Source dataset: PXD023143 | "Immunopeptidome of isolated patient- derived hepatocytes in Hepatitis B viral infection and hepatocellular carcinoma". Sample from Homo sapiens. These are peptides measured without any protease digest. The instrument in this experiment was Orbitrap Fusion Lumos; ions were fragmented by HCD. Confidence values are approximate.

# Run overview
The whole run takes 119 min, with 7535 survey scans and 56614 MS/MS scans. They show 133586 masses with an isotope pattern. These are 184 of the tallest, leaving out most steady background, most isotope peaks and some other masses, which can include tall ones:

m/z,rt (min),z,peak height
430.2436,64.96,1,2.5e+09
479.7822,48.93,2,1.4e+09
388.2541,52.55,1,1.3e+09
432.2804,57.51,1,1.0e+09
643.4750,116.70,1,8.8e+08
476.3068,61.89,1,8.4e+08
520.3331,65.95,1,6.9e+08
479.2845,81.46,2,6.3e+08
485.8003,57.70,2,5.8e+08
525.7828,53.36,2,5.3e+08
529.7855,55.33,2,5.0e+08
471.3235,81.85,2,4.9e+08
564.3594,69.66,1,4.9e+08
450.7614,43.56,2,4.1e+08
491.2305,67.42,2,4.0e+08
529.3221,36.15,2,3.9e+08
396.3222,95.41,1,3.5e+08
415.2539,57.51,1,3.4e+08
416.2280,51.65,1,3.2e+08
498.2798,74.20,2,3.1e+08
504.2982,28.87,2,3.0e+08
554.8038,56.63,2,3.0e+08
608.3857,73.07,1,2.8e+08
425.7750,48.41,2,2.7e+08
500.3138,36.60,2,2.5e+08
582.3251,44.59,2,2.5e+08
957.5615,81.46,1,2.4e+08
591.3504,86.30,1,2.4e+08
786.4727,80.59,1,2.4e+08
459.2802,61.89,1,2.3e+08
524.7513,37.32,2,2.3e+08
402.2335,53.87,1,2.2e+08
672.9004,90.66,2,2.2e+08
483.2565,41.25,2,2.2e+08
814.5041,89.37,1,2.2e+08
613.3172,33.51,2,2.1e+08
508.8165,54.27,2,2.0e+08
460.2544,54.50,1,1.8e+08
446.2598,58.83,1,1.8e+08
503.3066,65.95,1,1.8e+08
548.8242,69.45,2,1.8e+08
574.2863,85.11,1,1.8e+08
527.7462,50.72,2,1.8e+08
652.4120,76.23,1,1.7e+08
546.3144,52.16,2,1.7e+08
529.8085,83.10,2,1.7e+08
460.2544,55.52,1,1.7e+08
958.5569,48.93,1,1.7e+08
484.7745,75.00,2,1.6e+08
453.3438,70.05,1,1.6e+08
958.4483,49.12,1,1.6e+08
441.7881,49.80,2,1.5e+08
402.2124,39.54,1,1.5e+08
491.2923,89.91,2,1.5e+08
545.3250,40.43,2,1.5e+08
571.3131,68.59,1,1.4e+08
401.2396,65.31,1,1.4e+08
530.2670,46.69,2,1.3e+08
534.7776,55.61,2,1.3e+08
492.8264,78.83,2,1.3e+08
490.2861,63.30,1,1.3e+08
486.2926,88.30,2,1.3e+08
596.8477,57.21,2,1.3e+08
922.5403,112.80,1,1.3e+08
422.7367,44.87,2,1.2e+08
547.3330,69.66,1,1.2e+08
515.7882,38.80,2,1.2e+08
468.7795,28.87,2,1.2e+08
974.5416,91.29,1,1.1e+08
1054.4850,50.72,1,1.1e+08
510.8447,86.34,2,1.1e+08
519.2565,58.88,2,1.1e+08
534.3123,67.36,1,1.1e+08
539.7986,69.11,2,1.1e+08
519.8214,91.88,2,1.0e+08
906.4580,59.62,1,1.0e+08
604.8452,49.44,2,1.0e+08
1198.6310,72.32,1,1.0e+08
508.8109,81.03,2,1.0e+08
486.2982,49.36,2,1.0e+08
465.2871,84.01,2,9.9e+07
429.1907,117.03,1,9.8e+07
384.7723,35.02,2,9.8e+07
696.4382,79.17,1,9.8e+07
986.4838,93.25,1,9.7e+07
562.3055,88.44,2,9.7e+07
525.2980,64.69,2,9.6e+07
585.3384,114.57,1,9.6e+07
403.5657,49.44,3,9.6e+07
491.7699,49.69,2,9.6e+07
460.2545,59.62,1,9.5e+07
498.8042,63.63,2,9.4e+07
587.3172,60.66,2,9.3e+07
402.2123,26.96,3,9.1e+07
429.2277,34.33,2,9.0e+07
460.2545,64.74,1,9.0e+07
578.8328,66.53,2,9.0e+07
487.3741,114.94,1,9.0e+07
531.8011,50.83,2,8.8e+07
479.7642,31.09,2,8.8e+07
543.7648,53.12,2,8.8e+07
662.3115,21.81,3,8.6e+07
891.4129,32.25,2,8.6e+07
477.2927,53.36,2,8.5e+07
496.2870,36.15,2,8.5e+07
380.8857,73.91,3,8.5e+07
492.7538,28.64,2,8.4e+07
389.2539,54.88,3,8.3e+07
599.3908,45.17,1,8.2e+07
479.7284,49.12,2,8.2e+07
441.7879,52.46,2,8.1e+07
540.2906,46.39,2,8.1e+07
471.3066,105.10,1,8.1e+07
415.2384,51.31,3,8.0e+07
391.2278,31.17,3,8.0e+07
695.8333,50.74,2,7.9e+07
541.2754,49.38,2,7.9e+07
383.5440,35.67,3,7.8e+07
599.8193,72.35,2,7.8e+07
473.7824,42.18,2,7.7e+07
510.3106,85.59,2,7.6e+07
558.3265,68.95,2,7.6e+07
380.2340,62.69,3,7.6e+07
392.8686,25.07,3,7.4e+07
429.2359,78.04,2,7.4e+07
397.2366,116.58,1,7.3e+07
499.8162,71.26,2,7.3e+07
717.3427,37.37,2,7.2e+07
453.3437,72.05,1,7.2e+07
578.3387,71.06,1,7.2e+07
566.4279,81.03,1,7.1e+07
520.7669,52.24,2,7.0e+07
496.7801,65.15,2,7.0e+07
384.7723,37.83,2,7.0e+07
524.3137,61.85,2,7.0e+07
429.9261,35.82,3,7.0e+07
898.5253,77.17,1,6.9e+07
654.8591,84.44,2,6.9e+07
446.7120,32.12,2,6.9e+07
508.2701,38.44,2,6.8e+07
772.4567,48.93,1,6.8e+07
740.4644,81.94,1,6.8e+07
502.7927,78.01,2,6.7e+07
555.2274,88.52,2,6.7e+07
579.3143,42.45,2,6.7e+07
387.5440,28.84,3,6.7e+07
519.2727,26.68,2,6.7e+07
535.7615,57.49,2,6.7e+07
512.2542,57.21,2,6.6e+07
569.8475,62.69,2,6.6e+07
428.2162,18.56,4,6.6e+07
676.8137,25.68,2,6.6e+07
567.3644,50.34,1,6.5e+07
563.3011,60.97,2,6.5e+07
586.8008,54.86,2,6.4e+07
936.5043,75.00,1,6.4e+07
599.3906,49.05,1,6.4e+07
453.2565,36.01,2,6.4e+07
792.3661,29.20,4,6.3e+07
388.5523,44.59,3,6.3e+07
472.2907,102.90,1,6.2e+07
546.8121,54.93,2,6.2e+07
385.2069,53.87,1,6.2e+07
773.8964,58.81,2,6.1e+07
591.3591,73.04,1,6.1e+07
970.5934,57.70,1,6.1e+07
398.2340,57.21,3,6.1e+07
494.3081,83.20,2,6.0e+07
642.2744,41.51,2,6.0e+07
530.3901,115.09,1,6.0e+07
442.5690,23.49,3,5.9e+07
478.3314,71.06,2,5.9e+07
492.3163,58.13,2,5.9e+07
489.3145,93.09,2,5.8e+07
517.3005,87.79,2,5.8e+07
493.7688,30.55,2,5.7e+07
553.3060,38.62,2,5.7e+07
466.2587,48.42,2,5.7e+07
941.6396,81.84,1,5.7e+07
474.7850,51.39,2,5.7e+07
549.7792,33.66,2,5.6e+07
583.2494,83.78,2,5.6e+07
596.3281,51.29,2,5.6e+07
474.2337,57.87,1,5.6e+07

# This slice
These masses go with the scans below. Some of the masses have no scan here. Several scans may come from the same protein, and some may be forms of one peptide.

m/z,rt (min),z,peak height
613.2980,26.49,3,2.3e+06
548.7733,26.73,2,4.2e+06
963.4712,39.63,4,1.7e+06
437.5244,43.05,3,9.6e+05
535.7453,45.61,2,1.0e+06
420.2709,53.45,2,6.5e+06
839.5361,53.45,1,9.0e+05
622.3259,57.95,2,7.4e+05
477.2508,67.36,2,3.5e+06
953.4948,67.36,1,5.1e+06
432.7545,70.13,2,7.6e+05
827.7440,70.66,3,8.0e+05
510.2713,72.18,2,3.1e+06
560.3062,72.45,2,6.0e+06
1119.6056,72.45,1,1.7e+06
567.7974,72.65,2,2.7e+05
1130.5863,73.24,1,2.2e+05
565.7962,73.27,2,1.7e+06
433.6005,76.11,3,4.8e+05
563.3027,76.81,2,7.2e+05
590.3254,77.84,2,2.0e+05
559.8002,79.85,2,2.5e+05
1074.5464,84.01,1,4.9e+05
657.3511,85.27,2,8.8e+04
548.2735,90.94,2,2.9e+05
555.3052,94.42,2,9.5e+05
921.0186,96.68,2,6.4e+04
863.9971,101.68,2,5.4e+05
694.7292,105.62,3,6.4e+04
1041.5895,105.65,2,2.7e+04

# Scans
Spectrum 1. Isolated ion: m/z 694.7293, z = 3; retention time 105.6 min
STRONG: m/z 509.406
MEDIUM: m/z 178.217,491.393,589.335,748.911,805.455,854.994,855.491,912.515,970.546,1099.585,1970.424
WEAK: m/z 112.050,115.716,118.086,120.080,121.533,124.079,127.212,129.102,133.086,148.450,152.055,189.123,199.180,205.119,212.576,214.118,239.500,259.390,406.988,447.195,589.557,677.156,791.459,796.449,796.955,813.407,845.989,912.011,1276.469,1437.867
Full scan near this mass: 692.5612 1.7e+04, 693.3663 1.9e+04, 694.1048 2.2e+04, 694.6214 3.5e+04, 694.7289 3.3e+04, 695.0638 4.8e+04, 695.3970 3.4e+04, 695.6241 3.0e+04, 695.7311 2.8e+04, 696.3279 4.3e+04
Candidate peptides: {"(+42.01)-AQFVRNLVEKTPALVNAAV": 0.99}
Protein: ATP synthase F(0) complex subunit g, mitochondrial (ATP5MG, O75964)
Peak identities:
y1+: 118.086
y2+: 189.123
y9+: 855.491
b8+: 970.546
b9+: 1099.585
b13++: 748.911
b14++: 805.455
b15++: 854.994
b16++: 912.011
y17-NH3++: 912.515
b14-H2O++: 796.449
b15-H2O++: 845.989
a2+: 214.118
imm. F: 120.080
b14-H2O++ iso1: 796.955

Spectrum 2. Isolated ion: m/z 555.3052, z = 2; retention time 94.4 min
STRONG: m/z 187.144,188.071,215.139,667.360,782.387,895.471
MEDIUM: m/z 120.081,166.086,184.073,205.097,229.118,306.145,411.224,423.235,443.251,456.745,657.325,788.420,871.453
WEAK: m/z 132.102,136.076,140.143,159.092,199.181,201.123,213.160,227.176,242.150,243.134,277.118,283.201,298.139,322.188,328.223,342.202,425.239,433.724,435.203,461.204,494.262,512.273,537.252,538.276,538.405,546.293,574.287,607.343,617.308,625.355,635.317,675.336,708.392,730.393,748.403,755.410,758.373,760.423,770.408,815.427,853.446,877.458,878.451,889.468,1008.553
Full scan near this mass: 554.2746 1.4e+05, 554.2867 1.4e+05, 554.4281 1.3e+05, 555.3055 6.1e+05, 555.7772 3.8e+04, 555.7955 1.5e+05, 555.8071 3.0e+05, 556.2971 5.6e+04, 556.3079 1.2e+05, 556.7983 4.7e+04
Candidate peptides: {"TLIDIMTRF": 0.99}
Protein: Hexokinase-1 (HK1, P19367)
Peak identities:
y1+: 166.086
y2+: 322.188
y3+: 423.235
y5+: 667.360
y6+: 782.387
y7+: 895.471
y8+: 1008.553
b2+: 215.139
b3+: 328.223
b4+: 443.251
b7+: 788.420
y4-NH3+: 537.252
y7-H2O+: 877.458
y7-NH3+: 878.451
b4-H2O+: 425.239
b7-H2O+: 770.408
a2+: 187.144
a7+: 760.423
internal LI-CO: 199.181
internal ID-CO: 201.123
internal LI: 227.176
internal ID: 229.118
internal LID: 342.202
internal DIMT: 461.204
imm. F: 120.081

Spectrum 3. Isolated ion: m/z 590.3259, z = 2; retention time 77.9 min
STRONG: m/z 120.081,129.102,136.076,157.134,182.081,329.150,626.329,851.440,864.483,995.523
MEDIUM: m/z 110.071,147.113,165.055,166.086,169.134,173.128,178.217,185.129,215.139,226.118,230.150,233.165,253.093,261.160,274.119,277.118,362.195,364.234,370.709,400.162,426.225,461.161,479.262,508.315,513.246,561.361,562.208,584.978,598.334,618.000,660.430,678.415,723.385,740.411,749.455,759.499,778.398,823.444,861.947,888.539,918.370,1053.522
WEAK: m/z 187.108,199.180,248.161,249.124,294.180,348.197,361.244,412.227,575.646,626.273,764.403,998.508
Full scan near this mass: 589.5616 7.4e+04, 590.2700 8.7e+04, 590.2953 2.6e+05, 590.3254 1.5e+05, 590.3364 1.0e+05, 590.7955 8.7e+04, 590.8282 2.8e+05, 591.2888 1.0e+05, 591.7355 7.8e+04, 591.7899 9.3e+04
Candidate peptides: {"AIMDAGIFITK": 0.99}
Protein: Phosphatidylinositol-3,5-bisphosphate 3-phosphatase MTMR8 (MTMR8, Q96EF0)
Peak identities:
y1+: 147.113
y2+: 248.161
y3+: 361.244
y4+: 508.315
y6+: 678.415
y7+: 749.455
y8+: 864.483
y9+: 995.523
b2+: 185.129
y1-H2O+: 129.102
y2-H2O+: 230.150
a2+: 157.134
imm. F: 120.081
Apparently also in the isolation window: IIHDFPQFY (2+), giving y1+ 182.081, y2+ 329.150, b3+ 364.234, b4+ 479.262, b5+ 626.329, b6+ 723.385, b7+ 851.440, b8+ 998.508

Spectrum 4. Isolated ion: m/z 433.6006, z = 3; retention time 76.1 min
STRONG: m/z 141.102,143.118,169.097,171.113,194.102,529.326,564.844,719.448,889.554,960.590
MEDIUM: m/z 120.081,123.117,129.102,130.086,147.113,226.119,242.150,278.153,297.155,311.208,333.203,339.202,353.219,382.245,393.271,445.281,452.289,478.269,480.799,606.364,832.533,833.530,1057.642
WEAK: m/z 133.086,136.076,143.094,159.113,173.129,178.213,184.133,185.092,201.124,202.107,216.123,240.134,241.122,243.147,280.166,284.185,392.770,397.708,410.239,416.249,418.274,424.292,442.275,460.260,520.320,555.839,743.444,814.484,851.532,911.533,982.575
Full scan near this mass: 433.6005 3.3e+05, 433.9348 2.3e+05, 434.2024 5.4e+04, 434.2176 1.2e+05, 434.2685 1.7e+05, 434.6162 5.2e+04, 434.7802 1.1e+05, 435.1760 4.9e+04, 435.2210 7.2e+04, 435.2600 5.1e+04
Candidate peptides: {"AVAPAGILKSIMK": 0.99}
Protein: KN motif and ankyrin repeat domain-containing protein 3 (KANK3, Q6NY19)
Peak identities:
y1+: 147.113
y2+: 278.153
y4+: 478.269
y5+: 606.364
y6+: 719.448
y7+: 832.533
y8+: 889.554
y8++: 445.281
y9+: 960.590
y9++: 480.799
y10+: 1057.642
y10++: 529.326
y10+++: 353.219
y11++: 564.844
b2+: 171.113
b3+: 242.150
b4+: 339.202
b5+: 410.239
y1-H2O+: 129.102
y1-NH3+: 130.086
y4-H2O+: 460.260
y10-H2O++: 520.320
y11-H2O++: 555.839
a2+: 143.118
a4+: 311.208
a5+: 382.245
internal AP-CO: 141.102
internal AP: 169.097
internal SI-CO: 173.129
internal SI: 201.124
internal PAG: 226.119
internal APA: 240.134
internal APAG: 297.155
internal PAGIL: 452.289

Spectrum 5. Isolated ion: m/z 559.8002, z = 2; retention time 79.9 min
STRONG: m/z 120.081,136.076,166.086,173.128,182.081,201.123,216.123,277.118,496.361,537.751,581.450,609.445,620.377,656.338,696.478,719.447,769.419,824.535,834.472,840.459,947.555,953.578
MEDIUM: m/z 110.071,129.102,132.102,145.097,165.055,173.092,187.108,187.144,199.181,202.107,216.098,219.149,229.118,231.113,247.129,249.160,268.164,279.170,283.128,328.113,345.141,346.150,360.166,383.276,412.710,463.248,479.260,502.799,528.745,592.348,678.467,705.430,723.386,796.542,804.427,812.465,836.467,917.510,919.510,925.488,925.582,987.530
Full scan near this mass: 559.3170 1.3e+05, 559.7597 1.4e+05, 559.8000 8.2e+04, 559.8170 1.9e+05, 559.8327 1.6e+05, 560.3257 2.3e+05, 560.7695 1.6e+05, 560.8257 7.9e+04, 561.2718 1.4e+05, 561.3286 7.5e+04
Candidate peptides: {"LLHDILMTY": 0.90}
Protein: TBC1 domain family member 15 (TBC1D15, Q8TC07)
Peak identities:
y1+: 182.081
y2+: 283.128
b4+: 479.260
b5+: 592.348
b6+: 705.430
b7+: 836.467
b8-H2O+: 919.510
a2+: 199.181
imm. H: 110.071
imm. Y: 136.076

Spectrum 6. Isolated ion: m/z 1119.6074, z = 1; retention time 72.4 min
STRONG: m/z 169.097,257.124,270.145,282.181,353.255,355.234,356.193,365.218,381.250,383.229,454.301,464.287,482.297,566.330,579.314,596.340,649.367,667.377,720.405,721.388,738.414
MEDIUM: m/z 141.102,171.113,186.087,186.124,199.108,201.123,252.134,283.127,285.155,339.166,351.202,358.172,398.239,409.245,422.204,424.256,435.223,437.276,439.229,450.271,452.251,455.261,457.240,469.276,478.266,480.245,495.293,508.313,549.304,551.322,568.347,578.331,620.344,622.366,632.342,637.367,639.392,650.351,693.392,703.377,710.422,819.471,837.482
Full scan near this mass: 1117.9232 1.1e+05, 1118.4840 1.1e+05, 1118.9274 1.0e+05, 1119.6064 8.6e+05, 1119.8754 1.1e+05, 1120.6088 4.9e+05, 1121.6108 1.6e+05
Candidate peptides: {"TPALVNAAVTY": 0.99}
Protein: ATP synthase F(0) complex subunit g, mitochondrial (ATP5MG, O75964) (or a close relative)
Peak identities:
y2+: 283.127
b2+: 199.108
b3+: 270.145
b4+: 383.229
b5+: 482.297
b6+: 596.340
b7+: 667.377
b8+: 738.414
b9+: 837.482
y4-H2O+: 435.223
b5-H2O+: 464.287
b6-H2O+: 578.331
b6-NH3+: 579.314
b7-H2O+: 649.367
b7-NH3+: 650.351
b8-H2O+: 720.405
b8-NH3+: 721.388
b9-H2O+: 819.471
a2+: 171.113
a4+: 355.234
a5+: 454.301
a6+: 568.347
a8+: 710.422
internal PA-CO: 141.102
internal PA: 169.097
internal NA: 186.087
internal VT: 201.123
internal NAA: 257.124
internal PAL: 282.181
internal VNA: 285.155
internal VNAA: 356.193
internal PALV: 381.250
internal ALVN: 398.239
internal PALVN: 495.293
internal PALVNA: 566.330

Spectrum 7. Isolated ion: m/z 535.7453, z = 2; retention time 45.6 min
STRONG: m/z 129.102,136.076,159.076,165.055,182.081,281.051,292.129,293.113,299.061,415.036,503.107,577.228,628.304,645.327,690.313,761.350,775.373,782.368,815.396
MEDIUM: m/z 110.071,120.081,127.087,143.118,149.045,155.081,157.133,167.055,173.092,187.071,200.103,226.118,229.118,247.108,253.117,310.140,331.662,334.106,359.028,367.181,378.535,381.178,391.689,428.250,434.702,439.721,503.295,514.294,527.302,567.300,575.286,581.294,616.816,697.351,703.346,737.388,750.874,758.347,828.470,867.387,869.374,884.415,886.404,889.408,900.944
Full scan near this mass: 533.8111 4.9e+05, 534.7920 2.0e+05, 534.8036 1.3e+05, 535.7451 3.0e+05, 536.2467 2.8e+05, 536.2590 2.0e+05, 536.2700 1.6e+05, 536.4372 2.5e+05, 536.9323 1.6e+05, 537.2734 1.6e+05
Candidate peptides: {"DAM(+15.99)KDLAQY": 0.99}
Protein: Guanine nucleotide exchange factor VAV3 (VAV3, Q9UKW4)
Peak identities:
y1+: 182.081
y2+: 310.140
y3+: 381.178
y6+: 737.388
y7+: 884.415
b2+: 187.071
b3+: 334.106
b5+: 577.228
b6+: 690.313
b7+: 761.350
b8+: 889.408
y2-H2O+: 292.129
y2-NH3+: 293.113
y7-NH3+: 867.387
b7-CH4SO+: 697.351
a2+: 159.076
internal KDLA: 428.250
imm. Y: 136.076

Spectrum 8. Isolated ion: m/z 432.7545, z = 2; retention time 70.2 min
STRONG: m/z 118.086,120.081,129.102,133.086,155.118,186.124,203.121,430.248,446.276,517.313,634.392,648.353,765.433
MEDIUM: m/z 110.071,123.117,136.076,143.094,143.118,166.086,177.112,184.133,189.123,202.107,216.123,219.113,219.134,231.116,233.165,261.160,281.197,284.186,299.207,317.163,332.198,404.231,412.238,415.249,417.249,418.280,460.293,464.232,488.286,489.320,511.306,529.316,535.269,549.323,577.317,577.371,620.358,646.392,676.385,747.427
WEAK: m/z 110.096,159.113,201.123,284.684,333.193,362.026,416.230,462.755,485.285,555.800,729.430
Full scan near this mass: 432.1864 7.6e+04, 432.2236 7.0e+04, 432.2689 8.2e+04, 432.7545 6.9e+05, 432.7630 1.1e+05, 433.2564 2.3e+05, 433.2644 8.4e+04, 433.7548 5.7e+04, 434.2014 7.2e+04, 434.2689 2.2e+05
Candidate peptides: {"VMGKIFAV": 0.99}
Protein: Kelch-like protein 8 (KLHL8, Q9P2G9)
Peak identities:
y1+: 118.086
y2+: 189.123
y5+: 577.371
y6+: 634.392
y7+: 765.433
b2+: 231.116
b4+: 416.230
b5+: 529.316
b6+: 676.385
b7+: 747.427
b5-H2O+: 511.306
a2+: 203.121
internal GKI: 299.207
internal MGK: 317.163
internal IFA: 332.198
internal MGKI: 430.248
internal GKIF: 446.276
internal KIFA: 460.293
imm. F: 120.081

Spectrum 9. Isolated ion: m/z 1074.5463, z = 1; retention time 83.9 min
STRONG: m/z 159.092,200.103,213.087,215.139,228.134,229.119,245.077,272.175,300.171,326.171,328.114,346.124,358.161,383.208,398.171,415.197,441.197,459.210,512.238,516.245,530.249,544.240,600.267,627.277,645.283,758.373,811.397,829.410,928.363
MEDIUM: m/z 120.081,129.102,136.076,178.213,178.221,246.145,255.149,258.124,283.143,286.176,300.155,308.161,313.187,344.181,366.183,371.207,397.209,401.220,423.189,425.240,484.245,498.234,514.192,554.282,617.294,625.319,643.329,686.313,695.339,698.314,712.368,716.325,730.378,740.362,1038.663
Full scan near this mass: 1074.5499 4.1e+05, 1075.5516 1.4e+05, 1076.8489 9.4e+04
Candidate peptides: {"WLDETLAQV": 0.85, "DWLTELANI": 0.15}
Protein: Kelch-like protein 8 (KLHL8, Q9P2G9)
Peak identities (first sequence):
y2+: 246.145
b2+: 300.171
b3+: 415.197
b4+: 544.240
b5+: 645.283
b6+: 758.373
b7+: 829.410
y2-H2O+: 228.134
y6-NH3+: 643.329
b5-H2O+: 627.277
b6-H2O+: 740.362
b7-H2O+: 811.397
a2+: 272.175
a4+: 516.245
a5+: 617.294
a6+: 730.378
internal TLA: 286.176
internal LAQ: 313.187
internal ETL-H2O: 326.171
internal DET-H2O: 328.114
internal ETL: 344.181
internal DET: 346.124
internal LDE: 358.161
internal LDET: 459.210
imm. W: 159.092

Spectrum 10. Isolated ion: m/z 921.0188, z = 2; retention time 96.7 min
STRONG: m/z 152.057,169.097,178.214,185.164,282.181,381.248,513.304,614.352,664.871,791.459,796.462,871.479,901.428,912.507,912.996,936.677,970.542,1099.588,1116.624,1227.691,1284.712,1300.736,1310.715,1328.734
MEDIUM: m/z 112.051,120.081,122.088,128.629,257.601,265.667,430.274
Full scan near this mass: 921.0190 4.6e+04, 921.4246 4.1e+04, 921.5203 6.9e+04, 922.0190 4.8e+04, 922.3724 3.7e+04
Relative to scan 1, this peptide measures about 241.14 Da lighter. Recurring here: that scan's b8+ and b9+. Shifted by that mass: that scan's y9+ to 614.352 (y6+ here).
Candidate peptides: {"(+42.01)-AQFVRNLVEKTPALVN": 0.90}
Protein: ATP synthase F(0) complex subunit g, mitochondrial (ATP5MG, O75964)
Peak identities:
y5+: 513.304
y6+: 614.352
b7+: 871.479
b8+: 970.542
b9+: 1099.588
b10+: 1227.691
b11+: 1328.734
b11++: 664.871
y14-H2O++: 791.459
b11-H2O+: 1310.715
a11+: 1300.736
prec-NH3++: 912.507
internal PA: 169.097
internal PAL: 282.181
internal PALV: 381.248
imm. F: 120.081

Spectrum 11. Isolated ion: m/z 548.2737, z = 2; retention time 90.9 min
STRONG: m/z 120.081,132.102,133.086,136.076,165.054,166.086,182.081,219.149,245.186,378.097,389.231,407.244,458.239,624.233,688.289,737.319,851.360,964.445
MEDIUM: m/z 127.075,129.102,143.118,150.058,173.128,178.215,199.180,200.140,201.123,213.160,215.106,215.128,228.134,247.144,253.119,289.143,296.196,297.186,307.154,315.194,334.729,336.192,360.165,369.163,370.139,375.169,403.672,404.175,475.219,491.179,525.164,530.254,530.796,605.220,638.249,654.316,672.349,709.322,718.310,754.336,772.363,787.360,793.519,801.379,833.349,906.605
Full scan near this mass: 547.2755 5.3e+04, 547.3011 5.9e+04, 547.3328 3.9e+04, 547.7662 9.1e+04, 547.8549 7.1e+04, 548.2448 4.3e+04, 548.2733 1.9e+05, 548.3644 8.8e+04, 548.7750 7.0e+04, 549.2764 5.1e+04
Candidate peptides: {"VFDDM(+15.99)INLL": 0.98}
Protein: RAD50-interacting protein 1 (RINT1, Q6NUQ1)
Peak identities:
y1+: 132.102
y2+: 245.186
b2+: 247.144
b5+: 624.233
b6+: 737.319
b7+: 851.360
b8+: 964.445
b7-CH4SO+: 787.360
b7-H2O+: 833.349
a2+: 219.149
a6+: 709.322
internal M(+15.99)IN: 375.169
internal DDM(+15.99): 378.097
internal DDM(+15.99)I: 491.179
internal FDDM(+15.99): 525.164
imm. F: 120.081

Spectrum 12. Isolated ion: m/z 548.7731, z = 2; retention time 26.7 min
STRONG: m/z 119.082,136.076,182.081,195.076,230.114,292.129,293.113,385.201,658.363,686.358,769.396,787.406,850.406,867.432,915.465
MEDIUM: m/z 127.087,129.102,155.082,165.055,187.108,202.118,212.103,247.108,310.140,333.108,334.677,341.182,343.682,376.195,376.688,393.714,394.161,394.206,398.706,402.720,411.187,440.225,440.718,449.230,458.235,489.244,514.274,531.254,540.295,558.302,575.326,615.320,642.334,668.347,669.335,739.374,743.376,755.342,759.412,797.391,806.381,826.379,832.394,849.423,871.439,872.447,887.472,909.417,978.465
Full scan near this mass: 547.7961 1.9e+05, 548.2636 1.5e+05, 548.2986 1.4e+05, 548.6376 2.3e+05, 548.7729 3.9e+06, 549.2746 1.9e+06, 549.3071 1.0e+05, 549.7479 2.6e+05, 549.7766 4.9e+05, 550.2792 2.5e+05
Candidate peptides: {"TQQRTATQY": 0.99}
Protein: Copine-2 (CPNE2, Q96FN4)
Peak identities:
y1+: 182.081
y2+: 310.140
y3+: 411.187
y6+: 739.374
y7+: 867.432
b2+: 230.114
b4+: 514.274
b5+: 615.320
b6+: 686.358
b6++: 343.682
b7+: 787.406
b7++: 394.206
b8+: 915.465
b8++: 458.235
y2-H2O+: 292.129
y2-NH3+: 293.113
y3-NH3+: 394.161
y7-H2O+: 849.423
y7-NH3+: 850.406
y8-NH3+: 978.465
y8-H2O++: 489.244
b2-H2O+: 212.103
b6-H2O+: 668.347
b6-NH3+: 669.335
b6-H2O++: 334.677
b7-H2O+: 769.396
b7-H2O++: 385.201
b8-H2O++: 449.230
a2+: 202.118
a6+: 658.363
a7+: 759.412
a8+: 887.472
imm. Y: 136.076

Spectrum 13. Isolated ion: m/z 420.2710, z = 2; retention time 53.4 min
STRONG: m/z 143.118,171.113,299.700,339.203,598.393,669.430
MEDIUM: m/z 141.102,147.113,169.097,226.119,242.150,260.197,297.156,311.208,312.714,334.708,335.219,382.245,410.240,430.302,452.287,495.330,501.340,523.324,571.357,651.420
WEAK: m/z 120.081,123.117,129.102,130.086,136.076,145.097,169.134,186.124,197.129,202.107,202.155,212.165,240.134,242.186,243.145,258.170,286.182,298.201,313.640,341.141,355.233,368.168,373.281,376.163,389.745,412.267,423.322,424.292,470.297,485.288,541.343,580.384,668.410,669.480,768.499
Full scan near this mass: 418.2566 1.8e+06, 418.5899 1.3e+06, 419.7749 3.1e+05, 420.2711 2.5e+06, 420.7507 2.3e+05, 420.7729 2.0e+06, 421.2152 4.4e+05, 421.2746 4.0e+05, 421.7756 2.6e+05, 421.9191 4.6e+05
Compared with scan 4, the neutral mass is about 459.25 Da lighter. Shared peaks include scan 4's b2+, b3+, b4+, b5+ and y1+. Moved by the same mass: scan 4's y6+ to 260.197 (y2+ here), y7+ to 373.281 (y3+ here), y8+ to 430.302 (y4+ here), y9+ to 501.340 (y5+ here), y10+ to 598.393 (y6+ here).
Candidate peptides: {"AVAPAGILK": 0.99}
Protein: KN motif and ankyrin repeat domain-containing protein 3 (KANK3, Q6NY19)
Peak identities:
y1+: 147.113
y2+: 260.197
y3+: 373.281
y4+: 430.302
y5+: 501.340
y6+: 598.393
y6++: 299.700
y7+: 669.430
y7++: 335.219
y8+: 768.499
b2+: 171.113
b3+: 242.150
b4+: 339.203
b5+: 410.240
y1-H2O+: 129.102
y1-NH3+: 130.086
y2-H2O+: 242.186
a2+: 143.118
a4+: 311.208
a5+: 382.245
internal AP-CO: 141.102
internal AP: 169.097
internal PAG: 226.119
internal APA: 240.134
internal APAG: 297.156
internal AGIL: 355.233
internal PAGIL: 452.287

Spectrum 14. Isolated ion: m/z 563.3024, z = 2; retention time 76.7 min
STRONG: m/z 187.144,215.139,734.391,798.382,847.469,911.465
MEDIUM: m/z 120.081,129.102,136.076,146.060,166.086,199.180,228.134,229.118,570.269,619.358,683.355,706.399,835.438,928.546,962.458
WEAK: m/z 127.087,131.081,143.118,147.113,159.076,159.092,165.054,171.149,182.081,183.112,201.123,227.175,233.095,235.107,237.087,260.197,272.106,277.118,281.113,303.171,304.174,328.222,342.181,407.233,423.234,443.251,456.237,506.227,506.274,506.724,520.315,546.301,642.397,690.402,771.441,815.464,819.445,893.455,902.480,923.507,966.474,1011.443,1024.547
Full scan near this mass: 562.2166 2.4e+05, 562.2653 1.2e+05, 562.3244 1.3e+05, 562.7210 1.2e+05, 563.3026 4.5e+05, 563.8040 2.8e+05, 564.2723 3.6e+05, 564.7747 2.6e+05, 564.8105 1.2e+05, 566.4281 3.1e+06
Against scan 2, the neutral mass is about 15.99 Da heavier. Shared peaks include scan 2's b2+, b3+, b4+, y1+ and y3+. Moved by the same mass: that scan's y5+ to 683.355, y6+ to 798.382, y7+ to 911.465, y8+ to 1024.547.
Candidate peptides: {"TLIDIM(+15.99)TRF": 0.99}
Protein: Hexokinase-1 (HK1, P19367)
Peak identities:
y1+: 166.086
y3+: 423.234
y4+: 570.269
y5+: 683.355
y5++: 342.181
y6+: 798.382
y7+: 911.465
y7++: 456.237
y8+: 1024.547
b2+: 215.139
b3+: 328.222
b4+: 443.251
y4-CH4SO+: 506.274
y5-CH4SO+: 619.358
y7-CH4SO+: 847.469
y7-H2O+: 893.455
a2+: 187.144
internal LI-CO: 199.180
internal ID-CO: 201.123
internal LI: 227.175
internal ID: 229.118
imm. F: 120.081

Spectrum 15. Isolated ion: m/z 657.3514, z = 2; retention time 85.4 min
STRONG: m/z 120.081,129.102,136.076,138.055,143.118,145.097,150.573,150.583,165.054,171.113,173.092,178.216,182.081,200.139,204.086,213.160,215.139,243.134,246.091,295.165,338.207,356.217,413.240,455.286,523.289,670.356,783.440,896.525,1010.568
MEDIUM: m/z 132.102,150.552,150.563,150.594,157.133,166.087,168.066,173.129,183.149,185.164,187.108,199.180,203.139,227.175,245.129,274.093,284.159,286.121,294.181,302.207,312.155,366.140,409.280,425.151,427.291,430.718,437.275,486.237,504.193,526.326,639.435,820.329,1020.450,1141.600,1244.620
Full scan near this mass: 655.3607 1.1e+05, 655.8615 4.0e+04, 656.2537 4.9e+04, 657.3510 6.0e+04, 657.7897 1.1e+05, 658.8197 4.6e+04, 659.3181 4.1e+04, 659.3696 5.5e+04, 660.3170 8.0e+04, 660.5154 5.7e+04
Candidate peptides: {"ATMNILFTQFK": 0.99}
Protein: Nuclear pore complex protein Nup93 (NUP93, Q8N1F7)
Peak identities:
y2+: 294.181
y4+: 523.289
y5+: 670.356
y6+: 783.440
y7+: 896.525
y8+: 1010.568
y9+: 1141.600
b2+: 173.092
y1-H2O+: 129.102
b3-H2O+: 286.121
a2+: 145.097
imm. F: 120.081

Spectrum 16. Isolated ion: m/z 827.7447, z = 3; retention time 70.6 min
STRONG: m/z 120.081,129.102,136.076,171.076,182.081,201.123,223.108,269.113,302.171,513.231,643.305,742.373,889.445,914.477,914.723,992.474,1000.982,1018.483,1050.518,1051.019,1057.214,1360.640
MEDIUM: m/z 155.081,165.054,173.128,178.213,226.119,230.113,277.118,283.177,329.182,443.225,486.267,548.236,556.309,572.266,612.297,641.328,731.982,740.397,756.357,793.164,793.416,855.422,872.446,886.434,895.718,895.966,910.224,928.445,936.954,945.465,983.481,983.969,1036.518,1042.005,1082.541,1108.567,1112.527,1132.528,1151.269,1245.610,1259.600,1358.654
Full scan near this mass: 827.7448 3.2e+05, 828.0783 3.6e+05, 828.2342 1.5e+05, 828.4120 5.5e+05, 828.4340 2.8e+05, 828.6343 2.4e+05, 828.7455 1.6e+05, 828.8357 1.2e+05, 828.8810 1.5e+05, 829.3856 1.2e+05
Candidate peptides: {"ADKQEAVFENLDKPGETQVISY": 0.99}
Protein: Sulfide:quinone oxidoreductase, mitochondrial (SQOR, Q9Y6N5)
Peak identities:
y1+: 182.081
y2+: 269.113
b4+: 443.225
b5+: 572.266
b6+: 643.305
b7+: 742.373
b8+: 889.445
b9+: 1018.483
b10+: 1132.528
b11+: 1245.610
b12+: 1360.640
b16++: 886.434
b17++: 936.954
b18++: 1000.982
b19++: 1050.518
b17-NH3++: 928.445
b18-NH3++: 992.474
b19-NH3++: 1042.005
internal PG: 155.081
internal IS-CO: 173.128
internal IS: 201.123
internal TQ: 230.113
internal FE: 277.118
internal KPG: 283.177
internal TQV: 329.182
internal PGETQ: 513.231
internal PGETQV: 612.297
imm. F: 120.081
imm. Y: 136.076
b19++ iso1: 1051.019

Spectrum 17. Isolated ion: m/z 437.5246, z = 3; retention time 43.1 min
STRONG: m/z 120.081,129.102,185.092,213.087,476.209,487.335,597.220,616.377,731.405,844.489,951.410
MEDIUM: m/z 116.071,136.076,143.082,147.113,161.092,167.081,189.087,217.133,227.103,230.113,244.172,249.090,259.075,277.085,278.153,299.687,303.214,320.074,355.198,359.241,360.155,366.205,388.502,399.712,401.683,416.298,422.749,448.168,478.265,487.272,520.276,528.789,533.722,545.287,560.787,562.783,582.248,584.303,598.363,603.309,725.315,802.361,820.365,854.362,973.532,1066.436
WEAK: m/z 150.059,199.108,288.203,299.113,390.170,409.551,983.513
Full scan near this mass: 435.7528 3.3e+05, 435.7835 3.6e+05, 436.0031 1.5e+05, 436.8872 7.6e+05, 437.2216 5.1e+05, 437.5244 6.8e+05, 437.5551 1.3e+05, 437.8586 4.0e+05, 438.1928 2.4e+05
Candidate peptides: {"FPDPEKPCKM(+15.99)C": 0.99}
Protein: ATPase GET3 (GET3, O43681)
Peak identities:
y5+: 597.220
y5++: 299.113
y6+: 725.315
y7+: 854.362
y8+: 951.410
y8++: 476.209
y9+: 1066.436
y9++: 533.722
y10++: 582.248
y10+++: 388.502
b3+: 360.155
a2+: 217.133
internal PEK: 355.198
imm. F: 120.081

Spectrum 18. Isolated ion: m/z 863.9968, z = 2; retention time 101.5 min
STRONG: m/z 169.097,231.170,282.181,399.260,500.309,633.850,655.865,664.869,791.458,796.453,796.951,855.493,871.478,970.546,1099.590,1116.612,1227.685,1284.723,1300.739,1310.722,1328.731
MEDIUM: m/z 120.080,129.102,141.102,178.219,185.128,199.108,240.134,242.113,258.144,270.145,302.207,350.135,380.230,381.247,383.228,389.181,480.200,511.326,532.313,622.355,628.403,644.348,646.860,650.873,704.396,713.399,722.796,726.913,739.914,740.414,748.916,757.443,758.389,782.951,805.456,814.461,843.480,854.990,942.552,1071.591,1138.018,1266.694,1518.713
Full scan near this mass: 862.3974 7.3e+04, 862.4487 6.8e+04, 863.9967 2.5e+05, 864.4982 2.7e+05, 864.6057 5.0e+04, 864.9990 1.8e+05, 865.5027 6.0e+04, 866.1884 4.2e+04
Against scan 10, the neutral mass is about 114.04 Da lighter. Shared peaks include scan 10's b7+, b8+, b9+, b10+, b11+ and b11++. Moved by the same mass: that scan's y5+ to 399.260 (y4+ here), y6+ to 500.309 (y5+ here).
Candidate peptides: {"(+42.01)-AQFVRNLVEKTPALV": 0.99}
Protein: ATP synthase F(0) complex subunit g, mitochondrial (ATP5MG, O75964)
Peak identities:
y2+: 231.170
y3+: 302.207
y4+: 399.260
y5+: 500.309
y6+: 628.403
y7+: 757.443
b2+: 242.113
b3+: 389.181
b5+: 644.348
b6+: 758.389
b7+: 871.478
b8+: 970.546
b9+: 1099.590
b10+: 1227.685
b11+: 1328.731
b11++: 664.869
b12++: 713.399
b13++: 748.916
b14++: 805.456
y4-H2O+: 381.247
y7-NH3+: 740.414
b11-H2O+: 1310.722
b11-H2O++: 655.865
b12-H2O++: 704.396
b13-H2O++: 739.914
b14-H2O++: 796.453
a7+: 843.480
a8+: 942.552
a9+: 1071.591
a11+: 1300.739
prec-H2O++: 854.990
internal PA-CO: 141.102
internal PA: 169.097
internal AL: 185.128
internal TP: 199.108
internal EK-H2O: 240.134
internal EK: 258.144
internal TPA: 270.145
internal PAL: 282.181
internal TPAL: 383.228
imm. F: 120.080
b14-H2O++ iso1: 796.951
prec-H2O++ iso1: 855.493

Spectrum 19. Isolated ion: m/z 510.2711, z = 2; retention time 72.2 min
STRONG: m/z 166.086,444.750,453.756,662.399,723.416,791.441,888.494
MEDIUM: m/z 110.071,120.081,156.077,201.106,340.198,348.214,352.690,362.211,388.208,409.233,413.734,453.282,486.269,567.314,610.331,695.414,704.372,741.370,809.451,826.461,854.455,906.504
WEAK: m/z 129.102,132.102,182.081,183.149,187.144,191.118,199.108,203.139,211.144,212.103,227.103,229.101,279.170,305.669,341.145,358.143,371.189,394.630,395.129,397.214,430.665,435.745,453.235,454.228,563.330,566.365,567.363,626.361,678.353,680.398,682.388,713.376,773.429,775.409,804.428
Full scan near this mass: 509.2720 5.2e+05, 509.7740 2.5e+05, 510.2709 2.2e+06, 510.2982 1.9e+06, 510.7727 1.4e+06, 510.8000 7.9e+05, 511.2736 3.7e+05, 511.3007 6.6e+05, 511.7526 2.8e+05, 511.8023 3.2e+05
Candidate peptides: {"MPEVRGALF": 0.99}
Protein: V-type proton ATPase subunit E 1 (ATP6V1E1, P36543)
Peak identities:
y1+: 166.086
y2+: 279.170
y5+: 563.330
y6+: 662.399
y7+: 791.441
y8+: 888.494
y8++: 444.750
b2+: 229.101
b3+: 358.143
b7+: 741.370
b7++: 371.189
b8+: 854.455
y7-H2O+: 773.429
y8-H2O++: 435.745
a2+: 201.106
a7+: 713.376
a8+: 826.461
internal PE-CO: 199.108
internal PE: 227.103
internal PEVRGA: 610.331
imm. F: 120.081
Apparently also in the isolation window: IPNEIIHAL (2+), giving y1+ 132.102, y2+ 203.139, b2+ 211.144, y3+ 340.198, y4+ 453.282, b4+ 454.228, y5+ 566.365, b5+ 567.314, b6+ 680.398, y6+ 695.414, y7+ 809.451, y8+ 906.504

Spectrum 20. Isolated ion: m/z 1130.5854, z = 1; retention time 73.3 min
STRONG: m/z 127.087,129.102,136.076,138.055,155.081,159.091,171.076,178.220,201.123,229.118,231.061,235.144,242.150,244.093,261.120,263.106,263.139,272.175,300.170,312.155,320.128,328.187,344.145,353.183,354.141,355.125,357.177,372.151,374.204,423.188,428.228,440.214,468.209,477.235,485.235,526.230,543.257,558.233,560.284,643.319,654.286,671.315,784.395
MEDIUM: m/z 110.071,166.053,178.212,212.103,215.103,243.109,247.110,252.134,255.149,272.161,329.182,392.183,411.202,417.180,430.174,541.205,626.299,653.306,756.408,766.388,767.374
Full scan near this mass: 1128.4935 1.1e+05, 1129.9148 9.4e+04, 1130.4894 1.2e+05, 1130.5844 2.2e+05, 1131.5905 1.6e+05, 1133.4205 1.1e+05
Candidate peptides: {"WLQDQIQTV": 0.98}
Protein: ADP-ribosylation factor-like protein 6 (ARL6, Q9H0F7)
Peak identities:
b2+: 300.170
b3+: 428.228
b4+: 543.257
b5+: 671.315
b6+: 784.395
y2-H2O+: 201.123
y3-H2O+: 329.182
b4-NH3+: 526.230
b5-H2O+: 653.306
b5-NH3+: 654.286
b6-H2O+: 766.388
b6-NH3+: 767.374
a2+: 272.175
a5+: 643.319
a6+: 756.408
internal LQD: 357.177
internal QDQ: 372.151
internal LQDQ: 485.235
imm. W: 159.091

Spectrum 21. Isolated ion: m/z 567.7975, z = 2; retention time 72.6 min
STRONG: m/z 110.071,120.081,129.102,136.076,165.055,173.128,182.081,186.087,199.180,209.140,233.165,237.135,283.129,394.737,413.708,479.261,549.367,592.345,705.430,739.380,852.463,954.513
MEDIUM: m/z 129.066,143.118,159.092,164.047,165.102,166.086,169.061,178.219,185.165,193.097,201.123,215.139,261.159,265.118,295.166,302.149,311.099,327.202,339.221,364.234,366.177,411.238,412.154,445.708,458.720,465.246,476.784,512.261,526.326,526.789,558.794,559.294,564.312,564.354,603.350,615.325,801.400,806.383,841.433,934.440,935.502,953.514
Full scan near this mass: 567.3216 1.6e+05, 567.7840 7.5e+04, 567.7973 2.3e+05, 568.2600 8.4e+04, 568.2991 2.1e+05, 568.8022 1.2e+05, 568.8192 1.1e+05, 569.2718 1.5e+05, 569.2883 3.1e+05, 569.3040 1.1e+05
Against scan 5, this peptide measures about 15.99 Da heavier. Shared peaks include that scan's b4+, b5+, b6+, y1+ and y2+. Moved by the same mass: that scan's b7+ to 852.463.
Candidate peptides: {"LLHDILM(+15.99)TY": 0.99}
Protein: TBC1 domain family member 15 (TBC1D15, Q8TC07)
Peak identities:
y1+: 182.081
y2+: 283.129
b3+: 364.234
b4+: 479.261
b5+: 592.345
b6+: 705.430
b7+: 852.463
b8+: 953.514
y2-H2O+: 265.118
y3-H2O+: 412.154
y7-H2O++: 445.708
b8-H2O+: 935.502
a2+: 199.180
a5+: 564.354
prec-H2O++: 558.794
internal LHD: 366.177
imm. H: 110.071
imm. Y: 136.076
prec-H2O++ iso1: 559.294

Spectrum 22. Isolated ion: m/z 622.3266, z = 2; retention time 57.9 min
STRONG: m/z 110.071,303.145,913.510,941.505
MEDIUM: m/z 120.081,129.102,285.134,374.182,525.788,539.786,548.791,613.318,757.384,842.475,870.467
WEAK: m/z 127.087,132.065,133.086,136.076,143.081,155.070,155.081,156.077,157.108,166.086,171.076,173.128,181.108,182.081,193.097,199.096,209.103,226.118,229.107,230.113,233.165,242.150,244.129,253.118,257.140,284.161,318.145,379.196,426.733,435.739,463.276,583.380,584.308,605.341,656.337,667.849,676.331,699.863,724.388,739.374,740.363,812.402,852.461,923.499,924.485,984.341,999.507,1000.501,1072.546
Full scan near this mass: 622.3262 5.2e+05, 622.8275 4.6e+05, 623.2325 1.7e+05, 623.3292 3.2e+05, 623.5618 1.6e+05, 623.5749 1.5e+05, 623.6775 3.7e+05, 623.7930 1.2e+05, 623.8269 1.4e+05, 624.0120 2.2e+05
Candidate peptides: {"RQIEETLAHF": 0.99}
Protein: Hexokinase-1 (HK1, P19367)
Peak identities:
y1+: 166.086
y2+: 303.145
y3+: 374.182
b5+: 656.337
b6+: 757.384
b6++: 379.196
b7+: 870.467
b7++: 435.739
b8+: 941.505
b9++: 539.786
y2-H2O+: 285.134
b6-H2O+: 739.374
b6-NH3+: 740.363
b7-H2O+: 852.461
b7-H2O++: 426.733
b8-H2O+: 923.499
b8-NH3+: 924.485
a7+: 842.475
a8+: 913.510
prec-H2O++: 613.318
internal AH-CO: 181.108
internal AH: 209.103
internal QI: 242.150
imm. H: 110.071
imm. F: 120.081

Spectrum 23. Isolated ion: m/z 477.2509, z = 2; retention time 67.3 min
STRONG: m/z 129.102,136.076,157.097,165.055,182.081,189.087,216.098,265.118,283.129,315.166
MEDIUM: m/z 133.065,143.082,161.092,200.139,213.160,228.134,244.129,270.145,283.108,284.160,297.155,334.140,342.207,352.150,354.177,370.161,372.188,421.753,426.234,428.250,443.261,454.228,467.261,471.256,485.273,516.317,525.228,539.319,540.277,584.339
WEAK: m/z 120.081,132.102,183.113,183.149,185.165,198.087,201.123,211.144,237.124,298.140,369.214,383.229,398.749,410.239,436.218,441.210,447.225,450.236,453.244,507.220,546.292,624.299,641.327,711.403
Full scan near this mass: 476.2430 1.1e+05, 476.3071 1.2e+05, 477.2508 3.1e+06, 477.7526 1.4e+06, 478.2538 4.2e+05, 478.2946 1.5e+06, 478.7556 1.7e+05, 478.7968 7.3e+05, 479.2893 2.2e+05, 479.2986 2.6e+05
Candidate peptides: {"GVSQVLSTY": 0.99}
Protein: Dolichyl-diphosphooligosaccharide--protein glycosyltransferase subunit STT3A (STT3A, P46977)
Peak identities:
y1+: 182.081
y2+: 283.129
y3+: 370.161
b2+: 157.097
b3+: 244.129
b4+: 372.188
b5+: 471.256
b6+: 584.339
y2-H2O+: 265.118
y3-H2O+: 352.150
b4-H2O+: 354.177
b5-H2O+: 453.244
b5-NH3+: 454.228
a2+: 129.102
a5+: 443.261
internal ST-CO: 161.092
internal LS-H2O: 183.113
internal VL-CO: 185.165
internal ST: 189.087
internal SQ-H2O: 198.087
internal QV-CO: 200.139
internal LS: 201.123
internal VL: 213.160
internal SQ: 216.098
internal QV: 228.134
internal VSQ-H2O: 297.155
internal VSQ: 315.166
internal SQVL: 428.250
imm. Y: 136.076

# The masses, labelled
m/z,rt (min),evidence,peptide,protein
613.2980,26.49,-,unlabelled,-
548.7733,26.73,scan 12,TQQRTATQY,CPNE2
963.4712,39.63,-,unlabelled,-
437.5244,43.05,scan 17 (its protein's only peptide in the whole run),FPDPEKPCKM(+15.99)C,GET3 (rests on one peptide)
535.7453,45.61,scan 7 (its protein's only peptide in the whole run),DAM(+15.99)KDLAQY,VAV3 (rests on one peptide)
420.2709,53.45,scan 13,AVAPAGILK,KANK3
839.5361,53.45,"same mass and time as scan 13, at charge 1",AVAPAGILK,KANK3
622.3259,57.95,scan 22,RQIEETLAHF,HK1
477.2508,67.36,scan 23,GVSQVLSTY,STT3A
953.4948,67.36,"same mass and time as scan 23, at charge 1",GVSQVLSTY,STT3A
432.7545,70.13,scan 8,VMGKIFAV,KLHL8
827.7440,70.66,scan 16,ADKQEAVFENLDKPGETQVISY,SQOR
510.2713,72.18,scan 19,MPEVRGALF,ATP6V1E1
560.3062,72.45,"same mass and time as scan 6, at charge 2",TPALVNAAVTY,ATP5MG (or a close relative)
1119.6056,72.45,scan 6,TPALVNAAVTY,ATP5MG (or a close relative)
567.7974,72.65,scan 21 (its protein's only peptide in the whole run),LLHDILM(+15.99)TY,TBC1D15 (rests on one peptide)
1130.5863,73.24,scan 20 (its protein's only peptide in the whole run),WLQDQIQTV,ARL6 (rests on one peptide)
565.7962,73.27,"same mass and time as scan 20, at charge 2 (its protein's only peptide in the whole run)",WLQDQIQTV,ARL6 (rests on one peptide)
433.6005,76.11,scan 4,AVAPAGILKSIMK,KANK3
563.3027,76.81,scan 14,TLIDIM(+15.99)TRF,HK1
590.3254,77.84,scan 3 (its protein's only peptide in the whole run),AIMDAGIFITK,MTMR8 (rests on one peptide)
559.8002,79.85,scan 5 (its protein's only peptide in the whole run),LLHDILMTY,TBC1D15 (rests on one peptide)
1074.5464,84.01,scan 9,WLDETLAQV,KLHL8
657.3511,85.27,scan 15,ATMNILFTQFK,NUP93
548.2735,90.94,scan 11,VFDDM(+15.99)INLL,RINT1
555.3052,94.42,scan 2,TLIDIMTRF,HK1
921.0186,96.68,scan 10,(+42.01)-AQFVRNLVEKTPALVN,ATP5MG
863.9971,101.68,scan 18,(+42.01)-AQFVRNLVEKTPALV,ATP5MG
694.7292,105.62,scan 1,(+42.01)-AQFVRNLVEKTPALVNAAV,ATP5MG
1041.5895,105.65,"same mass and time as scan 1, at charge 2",(+42.01)-AQFVRNLVEKTPALVNAAV,ATP5MG

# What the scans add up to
- Scans 1, 6, 10 and 18: 4 peptides of ATP synthase F(0) complex subunit g, mitochondrial (ATP5MG, O75964). These scans cover residues 2-22 of its 103 residues. 1 of the peptides could also come from a close relative.
- Scans 2, 14 and 22: 2 peptides of Hexokinase-1 (HK1, P19367). These scans cover residues 35-43 and 468-477 of its 917 residues.
- Scans 4 and 13: 2 peptides of KN motif and ankyrin repeat domain-containing protein 3 (KANK3, Q6NY19). These scans cover residues 438-450 of its 821 residues.
- Scans 8 and 9: 2 peptides of Kelch-like protein 8 (KLHL8, Q9P2G9). These scans cover residues 248-256 and 552-559 of its 620 residues.